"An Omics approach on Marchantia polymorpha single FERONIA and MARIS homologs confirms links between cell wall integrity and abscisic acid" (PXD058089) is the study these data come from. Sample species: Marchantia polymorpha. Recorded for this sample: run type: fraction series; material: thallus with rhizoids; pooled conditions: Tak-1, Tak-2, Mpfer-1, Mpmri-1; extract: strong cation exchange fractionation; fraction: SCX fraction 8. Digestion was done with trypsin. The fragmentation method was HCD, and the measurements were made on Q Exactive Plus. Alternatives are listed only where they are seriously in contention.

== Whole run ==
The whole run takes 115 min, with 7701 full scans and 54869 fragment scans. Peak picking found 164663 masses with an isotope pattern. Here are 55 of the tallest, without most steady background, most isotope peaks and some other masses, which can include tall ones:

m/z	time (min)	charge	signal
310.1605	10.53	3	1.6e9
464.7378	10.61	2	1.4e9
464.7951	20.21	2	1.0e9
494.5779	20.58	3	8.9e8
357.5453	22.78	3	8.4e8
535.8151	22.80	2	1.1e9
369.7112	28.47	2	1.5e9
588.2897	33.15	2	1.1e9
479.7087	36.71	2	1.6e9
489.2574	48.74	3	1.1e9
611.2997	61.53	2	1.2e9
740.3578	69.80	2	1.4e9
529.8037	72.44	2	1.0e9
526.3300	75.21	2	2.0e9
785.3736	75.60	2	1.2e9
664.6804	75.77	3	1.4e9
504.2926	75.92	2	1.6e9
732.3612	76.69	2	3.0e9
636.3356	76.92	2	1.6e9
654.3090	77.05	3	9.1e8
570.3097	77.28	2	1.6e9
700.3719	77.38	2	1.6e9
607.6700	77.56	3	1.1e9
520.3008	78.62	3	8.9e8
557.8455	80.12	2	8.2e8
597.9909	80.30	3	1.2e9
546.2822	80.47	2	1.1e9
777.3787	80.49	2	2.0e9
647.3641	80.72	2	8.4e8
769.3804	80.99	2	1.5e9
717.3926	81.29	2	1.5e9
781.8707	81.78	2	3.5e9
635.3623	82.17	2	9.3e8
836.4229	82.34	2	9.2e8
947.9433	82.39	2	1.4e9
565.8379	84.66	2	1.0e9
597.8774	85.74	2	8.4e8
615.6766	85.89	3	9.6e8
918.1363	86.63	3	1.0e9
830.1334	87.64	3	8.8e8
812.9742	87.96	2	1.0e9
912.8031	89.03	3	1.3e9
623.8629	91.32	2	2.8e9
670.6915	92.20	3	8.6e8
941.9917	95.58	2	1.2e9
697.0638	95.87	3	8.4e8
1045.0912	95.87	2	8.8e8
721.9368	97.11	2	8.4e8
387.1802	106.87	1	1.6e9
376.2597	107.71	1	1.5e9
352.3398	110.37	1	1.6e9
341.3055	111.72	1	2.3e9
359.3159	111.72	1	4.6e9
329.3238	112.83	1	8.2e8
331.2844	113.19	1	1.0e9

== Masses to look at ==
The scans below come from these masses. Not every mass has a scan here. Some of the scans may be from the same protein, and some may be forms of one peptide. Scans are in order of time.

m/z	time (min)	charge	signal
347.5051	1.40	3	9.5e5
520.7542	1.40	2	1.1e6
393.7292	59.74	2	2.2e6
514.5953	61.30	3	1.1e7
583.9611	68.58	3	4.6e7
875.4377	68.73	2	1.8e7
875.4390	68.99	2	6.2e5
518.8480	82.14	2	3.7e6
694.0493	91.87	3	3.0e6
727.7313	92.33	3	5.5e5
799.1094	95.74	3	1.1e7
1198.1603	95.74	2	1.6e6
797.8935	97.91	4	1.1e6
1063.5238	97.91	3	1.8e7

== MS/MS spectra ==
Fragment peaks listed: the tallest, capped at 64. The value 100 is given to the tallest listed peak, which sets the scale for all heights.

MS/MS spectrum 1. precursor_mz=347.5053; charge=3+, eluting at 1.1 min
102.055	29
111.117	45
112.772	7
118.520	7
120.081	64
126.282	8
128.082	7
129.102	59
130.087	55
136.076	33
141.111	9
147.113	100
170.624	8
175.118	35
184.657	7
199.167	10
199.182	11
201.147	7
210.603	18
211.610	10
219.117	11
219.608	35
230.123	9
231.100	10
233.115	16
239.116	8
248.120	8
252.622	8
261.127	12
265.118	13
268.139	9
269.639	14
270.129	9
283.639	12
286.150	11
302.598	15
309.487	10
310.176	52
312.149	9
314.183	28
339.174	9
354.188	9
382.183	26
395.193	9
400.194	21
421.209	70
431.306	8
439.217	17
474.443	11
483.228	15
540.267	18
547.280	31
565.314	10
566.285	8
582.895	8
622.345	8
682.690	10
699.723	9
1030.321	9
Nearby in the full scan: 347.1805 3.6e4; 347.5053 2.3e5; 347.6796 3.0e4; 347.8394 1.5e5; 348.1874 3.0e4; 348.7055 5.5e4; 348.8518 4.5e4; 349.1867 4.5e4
Shortlist:
#1 ERNTTEYK, 0.98
Source protein: 40S ribosomal protein S7 (AXG93_1175s1600, A0A176VMJ0)
What each peak is: 147.113 is y1+, 310.176 is y2+, 439.217 is y3+, 540.267 is y4+, 286.150 is b2+, 400.194 is b3+, 129.102 is y1-H2O+, 130.087 is y1-NH3+, 421.209 is y3-H2O+, 268.139 is b2-H2O+, 382.183 is b3-H2O+, 483.228 is b4-H2O+, 102.055 is a1+, 136.076 is immonium Y

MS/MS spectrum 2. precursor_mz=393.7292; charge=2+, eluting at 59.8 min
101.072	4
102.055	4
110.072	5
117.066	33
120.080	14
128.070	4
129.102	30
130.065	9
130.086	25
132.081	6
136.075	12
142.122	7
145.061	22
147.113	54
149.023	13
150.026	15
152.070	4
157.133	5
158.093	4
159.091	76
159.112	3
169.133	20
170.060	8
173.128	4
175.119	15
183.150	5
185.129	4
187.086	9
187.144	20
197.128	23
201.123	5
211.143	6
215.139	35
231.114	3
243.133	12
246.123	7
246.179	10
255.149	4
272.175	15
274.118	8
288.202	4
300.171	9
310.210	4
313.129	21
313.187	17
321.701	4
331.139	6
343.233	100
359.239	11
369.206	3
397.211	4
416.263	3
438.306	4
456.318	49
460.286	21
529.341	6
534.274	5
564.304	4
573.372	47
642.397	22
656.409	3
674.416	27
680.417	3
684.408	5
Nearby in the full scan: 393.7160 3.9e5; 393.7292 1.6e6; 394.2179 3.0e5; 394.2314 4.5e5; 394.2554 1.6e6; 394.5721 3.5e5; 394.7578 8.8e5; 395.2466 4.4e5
Shortlist:
#1 GSWLPVK, 0.98
Source protein: Starch synthase, chloroplastic/amyloplastic (Mp_1g23570, A0AAF6ATI1)
What each peak is: 147.113 is y1+, 246.179 is y2+, 343.233 is y3+, 456.318 is y4+, 642.397 is y5+, 321.701 is y5++, 145.061 is b2+, 331.139 is b3+, 129.102 is y1-H2O+, 130.086 is y1-NH3+, 438.306 is y4-H2O+, 313.187 is y5-NH3++, 313.129 is b3-H2O+, 117.066 is a2+, 169.133 is internal-PV-CO, 183.150 is internal-LP-CO, 197.128 is internal-PV, 211.143 is internal-LP, 246.123 is internal-SW-CO, 272.175 is internal-WL-CO, 274.118 is internal-SW, 300.171 is internal-WL, 310.210 is internal-LPV, 159.091 is immonium W

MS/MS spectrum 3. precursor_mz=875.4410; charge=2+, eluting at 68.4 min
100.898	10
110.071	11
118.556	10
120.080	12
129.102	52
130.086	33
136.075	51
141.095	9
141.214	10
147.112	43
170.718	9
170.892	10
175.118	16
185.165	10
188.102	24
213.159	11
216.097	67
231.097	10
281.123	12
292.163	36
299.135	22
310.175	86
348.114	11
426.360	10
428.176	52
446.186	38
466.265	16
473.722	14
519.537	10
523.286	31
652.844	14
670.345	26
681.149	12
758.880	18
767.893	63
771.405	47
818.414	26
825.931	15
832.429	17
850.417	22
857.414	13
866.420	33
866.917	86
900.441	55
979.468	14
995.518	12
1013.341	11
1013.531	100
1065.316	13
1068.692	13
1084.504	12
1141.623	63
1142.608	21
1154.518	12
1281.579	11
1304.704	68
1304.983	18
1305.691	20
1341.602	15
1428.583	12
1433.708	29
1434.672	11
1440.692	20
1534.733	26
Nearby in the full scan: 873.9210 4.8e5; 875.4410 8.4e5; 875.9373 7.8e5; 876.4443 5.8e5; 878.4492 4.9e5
Shortlist:
#1 NTTEYKLETFGGVYK, 0.99
Source protein: 40S ribosomal protein S7 (AXG93_1175s1600, A0A176VMJ0)
What each peak is: 147.112 is y1+, 310.175 is y2+, 466.265 is y4+, 523.286 is y5+, 670.345 is y6+, 771.405 is y7+, 900.441 is y8+, 1013.531 is y9+, 1141.623 is y10+, 1304.704 is y11+, 652.844 is y11++, 1433.708 is y12+, 767.893 is y13++, 818.414 is y14++, 216.097 is b2+, 446.186 is b4+, 850.417 is b7+, 979.468 is b8+, 1440.692 is b13+, 129.102 is y1-H2O+, 130.086 is y1-NH3+, 292.163 is y2-H2O+, 995.518 is y9-H2O+, 758.880 is y13-H2O++, 299.135 is b3-H2O+, 428.176 is b4-H2O+, 832.429 is b7-H2O+, 188.102 is a2+, 866.420 is precursor-H2O++, 866.917 is precursor-NH3++, 231.097 is internal-TE, 120.080 is immonium F, 136.075 is immonium Y

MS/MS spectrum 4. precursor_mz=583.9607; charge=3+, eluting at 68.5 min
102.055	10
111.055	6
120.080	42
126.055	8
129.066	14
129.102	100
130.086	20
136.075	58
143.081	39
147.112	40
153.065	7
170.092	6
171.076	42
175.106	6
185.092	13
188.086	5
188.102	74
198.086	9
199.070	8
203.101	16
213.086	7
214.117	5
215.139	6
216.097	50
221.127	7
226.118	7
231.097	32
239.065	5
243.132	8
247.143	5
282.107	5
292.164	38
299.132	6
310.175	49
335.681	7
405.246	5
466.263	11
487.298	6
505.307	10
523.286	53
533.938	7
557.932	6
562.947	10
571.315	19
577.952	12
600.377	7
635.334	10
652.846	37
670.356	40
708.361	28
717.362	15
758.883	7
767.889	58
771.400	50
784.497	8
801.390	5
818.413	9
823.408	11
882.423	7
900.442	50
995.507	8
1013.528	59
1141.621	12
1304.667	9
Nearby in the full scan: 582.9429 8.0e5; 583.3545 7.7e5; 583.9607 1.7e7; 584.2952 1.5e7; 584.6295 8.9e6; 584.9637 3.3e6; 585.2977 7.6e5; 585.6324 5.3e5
The same neutral mass as scan 3, at another charge and at about the same time. The peaks in common include that scan's y6+, y7+, y8+, y9+, y10+, y11++, y13++ and y14++.
Shortlist:
#1 NTTEYKLETFGGVYK, 0.99
Source protein: 40S ribosomal protein S7 (AXG93_1175s1600, A0A176VMJ0)
What each peak is: 147.112 is y1+, 310.175 is y2+, 466.263 is y4+, 523.286 is y5+, 670.356 is y6+, 335.681 is y6++, 771.400 is y7+, 900.442 is y8+, 1013.528 is y9+, 1141.621 is y10+, 571.315 is y10++, 652.846 is y11++, 717.362 is y12++, 767.889 is y13++, 818.413 is y14++, 216.097 is b2+, 129.102 is y1-H2O+, 130.086 is y1-NH3+, 292.164 is y2-H2O+, 995.507 is y9-H2O+, 708.361 is y12-H2O++, 758.883 is y13-H2O++, 198.086 is b2-H2O+, 199.070 is b2-NH3+, 299.132 is b3-H2O+, 188.102 is a2+, 577.952 is precursor-H2O+++, 175.106 is internal-TT-CO, 185.092 is internal-TT-H2O, 203.101 is internal-TT, 213.086 is internal-TE-H2O, 214.117 is internal-GGV, 215.139 is internal-LE-CO, 231.097 is internal-TE, 243.132 is internal-LE, 405.246 is internal-YKL, 102.055 is immonium E, 120.080 is immonium F, 136.075 is immonium Y

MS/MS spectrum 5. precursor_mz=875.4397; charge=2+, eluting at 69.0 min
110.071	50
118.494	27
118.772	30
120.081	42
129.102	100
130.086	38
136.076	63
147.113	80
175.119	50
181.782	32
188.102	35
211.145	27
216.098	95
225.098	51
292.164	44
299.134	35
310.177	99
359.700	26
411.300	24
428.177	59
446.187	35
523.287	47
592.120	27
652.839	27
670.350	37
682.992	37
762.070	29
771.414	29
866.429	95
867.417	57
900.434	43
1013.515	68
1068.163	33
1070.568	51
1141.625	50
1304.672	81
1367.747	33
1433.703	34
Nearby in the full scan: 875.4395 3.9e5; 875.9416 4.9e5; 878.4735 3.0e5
Same precursor as scan 3. The peaks in common include that scan's y5+, y6+, y7+, y8+, y9+, y10+, y11++ and y12+.
Shortlist:
#1 NTTEYKLETFGGVYK, 0.99
Source protein: 40S ribosomal protein S7 (AXG93_1175s1600, A0A176VMJ0)
What each peak is: 147.113 is y1+, 310.177 is y2+, 523.287 is y5+, 670.350 is y6+, 771.414 is y7+, 900.434 is y8+, 1013.515 is y9+, 1141.625 is y10+, 1304.672 is y11+, 652.839 is y11++, 1433.703 is y12+, 216.098 is b2+, 446.187 is b4+, 129.102 is y1-H2O+, 130.086 is y1-NH3+, 292.164 is y2-H2O+, 299.134 is b3-H2O+, 428.177 is b4-H2O+, 188.102 is a2+, 866.429 is precursor-H2O++, 120.081 is immonium F, 136.076 is immonium Y

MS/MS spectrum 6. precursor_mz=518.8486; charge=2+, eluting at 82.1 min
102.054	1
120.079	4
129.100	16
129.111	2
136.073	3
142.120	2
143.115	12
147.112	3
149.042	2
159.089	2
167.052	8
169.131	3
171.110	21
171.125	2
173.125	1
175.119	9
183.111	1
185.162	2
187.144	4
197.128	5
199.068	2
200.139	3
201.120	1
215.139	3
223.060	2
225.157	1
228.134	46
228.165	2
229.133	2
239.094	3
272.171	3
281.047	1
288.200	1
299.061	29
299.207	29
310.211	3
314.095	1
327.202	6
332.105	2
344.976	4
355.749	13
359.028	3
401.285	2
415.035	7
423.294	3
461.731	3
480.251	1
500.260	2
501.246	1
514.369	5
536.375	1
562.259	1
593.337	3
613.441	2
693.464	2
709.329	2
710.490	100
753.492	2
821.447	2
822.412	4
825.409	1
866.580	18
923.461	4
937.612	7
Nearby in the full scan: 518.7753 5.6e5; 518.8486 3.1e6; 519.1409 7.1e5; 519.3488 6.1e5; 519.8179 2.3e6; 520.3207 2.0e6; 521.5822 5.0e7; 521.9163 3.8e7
Shortlist:
#1 VAGVPVLLIR, 0.99
Source protein: Starch synthase, chloroplastic/amyloplastic (Mp_1g23570, A0AAF6ATI1)
What each peak is: 175.119 is y1+, 288.200 is y2+, 401.285 is y3+, 514.369 is y4+, 613.441 is y5+, 710.490 is y6+, 355.749 is y6++, 866.580 is y8+, 937.612 is y9+, 171.110 is b2+, 228.134 is b3+, 327.202 is b4+, 693.464 is y6-NH3+, 143.115 is a2+, 200.139 is a3+, 299.207 is a4+, 197.128 is internal-VP, 310.211 is internal-PVL, 423.294 is internal-PVLL

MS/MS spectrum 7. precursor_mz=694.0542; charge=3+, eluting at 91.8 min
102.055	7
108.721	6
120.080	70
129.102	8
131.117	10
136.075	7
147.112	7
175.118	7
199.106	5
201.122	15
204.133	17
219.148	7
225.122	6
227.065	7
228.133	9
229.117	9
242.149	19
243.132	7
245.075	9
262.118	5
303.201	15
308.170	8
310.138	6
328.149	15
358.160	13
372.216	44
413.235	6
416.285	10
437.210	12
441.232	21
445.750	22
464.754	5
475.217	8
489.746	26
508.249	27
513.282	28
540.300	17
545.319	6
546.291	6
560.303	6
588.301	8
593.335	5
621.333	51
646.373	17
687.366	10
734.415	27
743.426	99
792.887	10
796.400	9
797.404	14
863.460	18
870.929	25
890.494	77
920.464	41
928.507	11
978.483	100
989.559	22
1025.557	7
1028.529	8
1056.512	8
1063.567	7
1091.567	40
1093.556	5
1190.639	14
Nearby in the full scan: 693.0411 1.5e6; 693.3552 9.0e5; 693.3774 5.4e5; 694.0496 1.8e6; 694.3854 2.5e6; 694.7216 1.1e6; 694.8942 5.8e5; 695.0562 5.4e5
Shortlist:
#1 AVHEAILEDLVFPTEIVGK, 0.90
Source protein: 40S ribosomal protein S7 (AXG93_1175s1600, A0A176VMJ0)
What each peak is: 147.112 is y1+, 204.133 is y2+, 303.201 is y3+, 416.285 is y4+, 646.373 is y6+, 743.426 is y7+, 372.216 is y7++, 890.494 is y8+, 445.750 is y8++, 989.559 is y9+, 308.170 is b3+, 437.210 is b4+, 508.249 is b5+, 621.333 is b6+, 734.415 is b7+, 863.460 is b8+, 978.483 is b9+, 489.746 is b9++, 1091.567 is b10+, 546.291 is b10++, 1190.639 is b11+, 129.102 is y1-H2O+, 593.335 is a6+, 1063.567 is a10+, 199.106 is internal-PT, 201.122 is internal-DL-CO, 225.122 is internal-LE-H2O, 227.065 is internal-ED-H2O, 229.117 is internal-DL, 243.132 is internal-LE, 245.075 is internal-ED, 310.138 is internal-PTE-H2O, 328.149 is internal-PTE, 358.160 is internal-LED, 441.232 is internal-PTEI, 475.217 is internal-FPTE, 540.300 is internal-PTEIV, 102.055 is immonium E, 120.080 is immonium F

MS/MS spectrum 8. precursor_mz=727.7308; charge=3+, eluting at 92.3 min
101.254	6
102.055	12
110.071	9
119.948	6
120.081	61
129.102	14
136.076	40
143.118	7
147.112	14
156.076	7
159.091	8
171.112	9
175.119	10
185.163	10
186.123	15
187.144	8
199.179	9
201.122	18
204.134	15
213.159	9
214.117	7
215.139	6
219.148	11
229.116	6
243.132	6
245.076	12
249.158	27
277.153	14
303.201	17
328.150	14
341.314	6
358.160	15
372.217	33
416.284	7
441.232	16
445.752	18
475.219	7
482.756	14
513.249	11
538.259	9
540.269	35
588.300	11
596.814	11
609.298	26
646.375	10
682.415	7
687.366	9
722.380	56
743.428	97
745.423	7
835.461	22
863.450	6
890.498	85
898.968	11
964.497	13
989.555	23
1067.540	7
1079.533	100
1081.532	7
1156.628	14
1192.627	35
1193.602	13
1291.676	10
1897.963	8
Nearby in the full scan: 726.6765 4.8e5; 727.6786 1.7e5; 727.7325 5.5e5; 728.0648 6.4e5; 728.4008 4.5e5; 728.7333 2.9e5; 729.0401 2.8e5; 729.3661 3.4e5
Compared with scan 7, this peptide measures about 101.03 Da heavier. Recurring here: that scan's y3+, y4+, y6+, y7+, y7++, y8+, y8++ and y9+. Moved by the same mass, divided by the ion's charge: that scan's b6+ to 722.380 (b7+ here), b7+ to 835.461 (b8+ here), b8+ to 964.497 (b9+ here), b9+ to 1079.533 (b10+ here), b9++ to 540.269 (b10++ here).
Shortlist:
#1 TAVHEAILEDLVFPTEIVGK, 0.99
Source protein: 40S ribosomal protein S7 (AXG93_1175s1600, A0A176VMJ0)
What each peak is: 147.112 is y1+, 204.134 is y2+, 303.201 is y3+, 416.284 is y4+, 646.375 is y6+, 743.428 is y7+, 372.217 is y7++, 890.498 is y8+, 445.752 is y8++, 989.555 is y9+, 538.259 is b5+, 609.298 is b6+, 722.380 is b7+, 835.461 is b8+, 964.497 is b9+, 482.756 is b9++, 1079.533 is b10+, 540.269 is b10++, 1192.627 is b11+, 596.814 is b11++, 1291.676 is b12+, 129.102 is y1-H2O+, 186.123 is y2-H2O+, 143.118 is internal-AV-CO, 171.112 is internal-AV, 185.163 is internal-LV-CO, 201.122 is internal-DL-CO, 213.159 is internal-LV, 215.139 is internal-LE-CO, 229.116 is internal-DL, 243.132 is internal-LE, 245.076 is internal-ED, 328.150 is internal-PTE, 358.160 is internal-LED, 441.232 is internal-PTEI, 475.219 is internal-FPTE, 102.055 is immonium E, 110.071 is immonium H, 120.081 is immonium F

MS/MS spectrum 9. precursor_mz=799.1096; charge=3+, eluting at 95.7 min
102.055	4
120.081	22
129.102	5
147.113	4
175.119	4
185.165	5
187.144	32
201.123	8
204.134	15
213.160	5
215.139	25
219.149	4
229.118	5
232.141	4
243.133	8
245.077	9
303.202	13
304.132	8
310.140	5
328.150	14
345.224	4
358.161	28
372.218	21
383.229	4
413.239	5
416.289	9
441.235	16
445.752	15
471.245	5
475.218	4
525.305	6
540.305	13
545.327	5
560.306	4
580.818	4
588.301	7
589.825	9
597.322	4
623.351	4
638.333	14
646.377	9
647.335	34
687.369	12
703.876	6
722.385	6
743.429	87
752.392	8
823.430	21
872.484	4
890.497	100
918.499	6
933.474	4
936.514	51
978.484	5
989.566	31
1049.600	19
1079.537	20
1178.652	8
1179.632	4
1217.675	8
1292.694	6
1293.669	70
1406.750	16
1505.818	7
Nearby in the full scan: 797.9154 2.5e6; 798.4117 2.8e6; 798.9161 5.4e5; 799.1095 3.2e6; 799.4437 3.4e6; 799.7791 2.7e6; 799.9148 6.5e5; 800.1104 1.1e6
Against scan 8, this peptide measures about 214.14 Da heavier. Shared peaks include scan 8's y3+, y4+, y6+, y7+, y7++, y8+, y8++ and y9+. Moved by the same mass, divided by the ion's charge: scan 8's b5+ to 752.392 (b7+ here), b6+ to 823.430 (b8+ here), b7+ to 936.514 (b9+ here), b8+ to 1049.600 (b10+ here), b9++ to 589.825 (b11++ here).
Shortlist:
#1 TLTAVHEAILEDLVFPTEIVGK, 0.99
Source protein: 40S ribosomal protein S7 (AXG93_1175s1600, A0A176VMJ0)
What each peak is: 147.113 is y1+, 204.134 is y2+, 303.202 is y3+, 416.289 is y4+, 545.327 is y5+, 646.377 is y6+, 743.429 is y7+, 372.218 is y7++, 890.497 is y8+, 445.752 is y8++, 989.566 is y9+, 1217.675 is y11+, 215.139 is b2+, 623.351 is b6+, 752.392 is b7+, 823.430 is b8+, 936.514 is b9+, 1049.600 is b10+, 525.305 is b10++, 589.825 is b11++, 1293.669 is b12+, 647.335 is b12++, 1406.750 is b13+, 703.876 is b13++, 1505.818 is b14+, 129.102 is y1-H2O+, 872.484 is y8-H2O+, 918.499 is b9-H2O+, 580.818 is b11-H2O++, 638.333 is b12-H2O++, 187.144 is a2+, 185.165 is internal-LV-CO, 201.123 is internal-DL-CO, 213.160 is internal-LV, 229.118 is internal-DL, 243.133 is internal-LE, 245.077 is internal-ED, 310.140 is internal-PTE-H2O, 328.150 is internal-PTE, 358.161 is internal-LED, 441.235 is internal-PTEI, 471.245 is internal-ILED, 475.218 is internal-FPTE, 540.305 is internal-PTEIV, 597.322 is internal-PTEIVG, 102.055 is immonium E, 120.081 is immonium F

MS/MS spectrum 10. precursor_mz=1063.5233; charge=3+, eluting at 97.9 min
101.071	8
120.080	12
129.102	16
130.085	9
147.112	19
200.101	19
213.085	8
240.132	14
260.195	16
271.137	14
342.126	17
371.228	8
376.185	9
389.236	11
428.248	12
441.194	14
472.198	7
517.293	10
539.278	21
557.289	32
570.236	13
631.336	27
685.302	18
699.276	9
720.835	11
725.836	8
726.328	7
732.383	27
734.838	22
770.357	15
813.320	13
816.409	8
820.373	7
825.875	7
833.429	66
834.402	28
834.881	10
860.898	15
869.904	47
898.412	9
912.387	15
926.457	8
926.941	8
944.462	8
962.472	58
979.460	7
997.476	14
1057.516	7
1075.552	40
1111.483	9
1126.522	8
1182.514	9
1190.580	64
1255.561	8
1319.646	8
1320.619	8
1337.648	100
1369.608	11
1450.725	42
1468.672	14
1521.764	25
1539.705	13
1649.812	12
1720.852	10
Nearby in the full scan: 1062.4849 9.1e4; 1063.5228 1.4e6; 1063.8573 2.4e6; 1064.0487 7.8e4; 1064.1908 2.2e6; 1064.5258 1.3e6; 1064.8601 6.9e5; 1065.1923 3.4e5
Shortlist:
#1 EKGLEPDEVEENVAQALFDLETTNQELK, 0.99
Source protein: 40S ribosomal protein S7 (AXG93_1175s1600, A0A176VMJ0)
What each peak is: 147.112 is y1+, 260.195 is y2+, 389.236 is y3+, 517.293 is y4+, 631.336 is y5+, 732.383 is y6+, 833.429 is y7+, 962.472 is y8+, 1075.552 is y9+, 1190.580 is y10+, 1337.648 is y11+, 1450.725 is y12+, 1521.764 is y13+, 1649.812 is y14+, 1720.852 is y15+, 428.248 is b4+, 557.289 is b5+, 898.412 is b8+, 997.476 is b9+, 1126.522 is b10+, 1255.561 is b11+, 1369.608 is b12+, 685.302 is b12++, 1468.672 is b13+, 734.838 is b13++, 1539.705 is b14+, 770.357 is b14++, 869.904 is b16++, 926.457 is b17++, 129.102 is y1-H2O+, 130.085 is y1-NH3+, 371.228 is y3-H2O+, 816.409 is y7-NH3+, 944.462 is y8-H2O+, 1319.646 is y11-H2O+, 1320.619 is y11-NH3+, 240.132 is b2-H2O+, 539.278 is b5-H2O+, 376.185 is b7-H2O++, 441.194 is b8-NH3++, 979.460 is b9-H2O+, 725.836 is b13-H2O++, 726.328 is b13-NH3++, 825.875 is b15-NH3++, 860.898 is b16-H2O++, 1057.516 is precursor-H2O+++, 200.101 is internal-AQ, 213.085 is internal-PD, 271.137 is internal-AQA, 342.126 is internal-EPD, 472.198 is internal-VEEN, 570.236 is internal-PDEVE, 699.276 is internal-PDEVEE, 101.071 is immonium Q, 120.080 is immonium F

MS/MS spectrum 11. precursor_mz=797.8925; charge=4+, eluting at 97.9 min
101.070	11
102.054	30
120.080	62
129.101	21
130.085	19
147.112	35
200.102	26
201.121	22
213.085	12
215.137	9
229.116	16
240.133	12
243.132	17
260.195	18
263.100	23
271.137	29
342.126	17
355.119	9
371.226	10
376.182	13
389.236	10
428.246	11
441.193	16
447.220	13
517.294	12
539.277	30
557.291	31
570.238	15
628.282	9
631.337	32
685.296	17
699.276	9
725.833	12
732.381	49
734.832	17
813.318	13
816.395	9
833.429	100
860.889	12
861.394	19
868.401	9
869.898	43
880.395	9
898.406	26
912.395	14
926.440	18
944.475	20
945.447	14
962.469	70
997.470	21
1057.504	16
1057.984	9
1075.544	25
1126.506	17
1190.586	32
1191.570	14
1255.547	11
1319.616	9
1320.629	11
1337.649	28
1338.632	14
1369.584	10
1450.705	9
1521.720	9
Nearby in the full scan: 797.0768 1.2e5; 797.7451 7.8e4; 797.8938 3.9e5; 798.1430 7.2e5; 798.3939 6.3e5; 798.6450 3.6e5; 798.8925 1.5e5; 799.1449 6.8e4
The same neutral mass as scan 10, in a different charge state and at about the same time. Recurring here: that scan's y5+, y6+, y7+, y8+, y9+, y10+, y11+ and y12+.
Shortlist:
#1 EKGLEPDEVEENVAQALFDLETTNQELK, 0.99
Source protein: 40S ribosomal protein S7 (AXG93_1175s1600, A0A176VMJ0)
What each peak is: 147.112 is y1+, 260.195 is y2+, 389.236 is y3+, 517.294 is y4+, 631.337 is y5+, 732.381 is y6+, 833.429 is y7+, 962.469 is y8+, 1075.544 is y9+, 1190.586 is y10+, 1337.649 is y11+, 1450.705 is y12+, 428.246 is b4+, 557.291 is b5+, 898.406 is b8+, 997.470 is b9+, 1126.506 is b10+, 1255.547 is b11+, 628.282 is b11++, 1369.584 is b12+, 685.296 is b12++, 734.832 is b13++, 869.898 is b16++, 926.440 is b17++, 1057.504 is b19++, 1521.720 is b27++, 129.101 is y1-H2O+, 130.085 is y1-NH3+, 371.226 is y3-H2O+, 816.395 is y7-NH3+, 944.475 is y8-H2O+, 945.447 is y8-NH3+, 1319.616 is y11-H2O+, 1320.629 is y11-NH3+, 240.133 is b2-H2O+, 539.277 is b5-H2O+, 376.182 is b7-H2O++, 880.395 is b8-H2O+, 441.193 is b8-NH3++, 725.833 is b13-H2O++, 860.889 is b16-H2O++, 861.394 is b16-NH3++, 102.054 is a1+, 200.102 is internal-AQ, 201.121 is internal-EV-CO, 213.085 is internal-PD, 215.137 is internal-LE-CO, 229.116 is internal-EV, 243.132 is internal-LE, 263.100 is internal-FD, 271.137 is internal-AQA, 342.126 is internal-EPD, 447.220 is internal-ALFD, 570.238 is internal-PDEVE, 699.276 is internal-PDEVEE, 101.070 is immonium Q, 120.080 is immonium F

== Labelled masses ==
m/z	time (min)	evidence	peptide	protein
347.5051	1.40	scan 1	ERNTTEYK	40S ribosomal protein S7 (A0A176VMJ0)
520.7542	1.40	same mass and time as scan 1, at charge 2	ERNTTEYK	40S ribosomal protein S7 (A0A176VMJ0)
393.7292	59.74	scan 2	GSWLPVK	Starch synthase, chloroplastic/amyloplastic (A0AAF6ATI1)
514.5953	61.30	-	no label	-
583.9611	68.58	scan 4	NTTEYKLETFGGVYK	40S ribosomal protein S7 (A0A176VMJ0)
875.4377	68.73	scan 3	NTTEYKLETFGGVYK	40S ribosomal protein S7 (A0A176VMJ0)
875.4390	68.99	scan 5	NTTEYKLETFGGVYK	40S ribosomal protein S7 (A0A176VMJ0)
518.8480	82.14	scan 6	VAGVPVLLIR	Starch synthase, chloroplastic/amyloplastic (A0AAF6ATI1)
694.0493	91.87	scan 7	AVHEAILEDLVFPTEIVGK	40S ribosomal protein S7 (A0A176VMJ0)
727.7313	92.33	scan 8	TAVHEAILEDLVFPTEIVGK	40S ribosomal protein S7 (A0A176VMJ0)
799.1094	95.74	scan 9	TLTAVHEAILEDLVFPTEIVGK	40S ribosomal protein S7 (A0A176VMJ0)
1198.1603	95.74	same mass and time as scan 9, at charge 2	TLTAVHEAILEDLVFPTEIVGK	40S ribosomal protein S7 (A0A176VMJ0)
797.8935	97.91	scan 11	EKGLEPDEVEENVAQALFDLETTNQELK	40S ribosomal protein S7 (A0A176VMJ0)
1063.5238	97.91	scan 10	EKGLEPDEVEENVAQALFDLETTNQELK	40S ribosomal protein S7 (A0A176VMJ0)

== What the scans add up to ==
- Scans 1, 3, 4, 5, 7, 8, 9, 10 and 11: 6 peptides of 40S ribosomal protein S7 (AXG93_1175s1600, A0A176VMJ0). These scans cover residues 536-563, 643-664 and 684-700 of its 720 residues.
- Scans 2 and 6: 2 peptides of Starch synthase, chloroplastic/amyloplastic (Mp_1g23570, A0AAF6ATI1). These scans cover residues 298-304 and 310-319 of its 731 residues.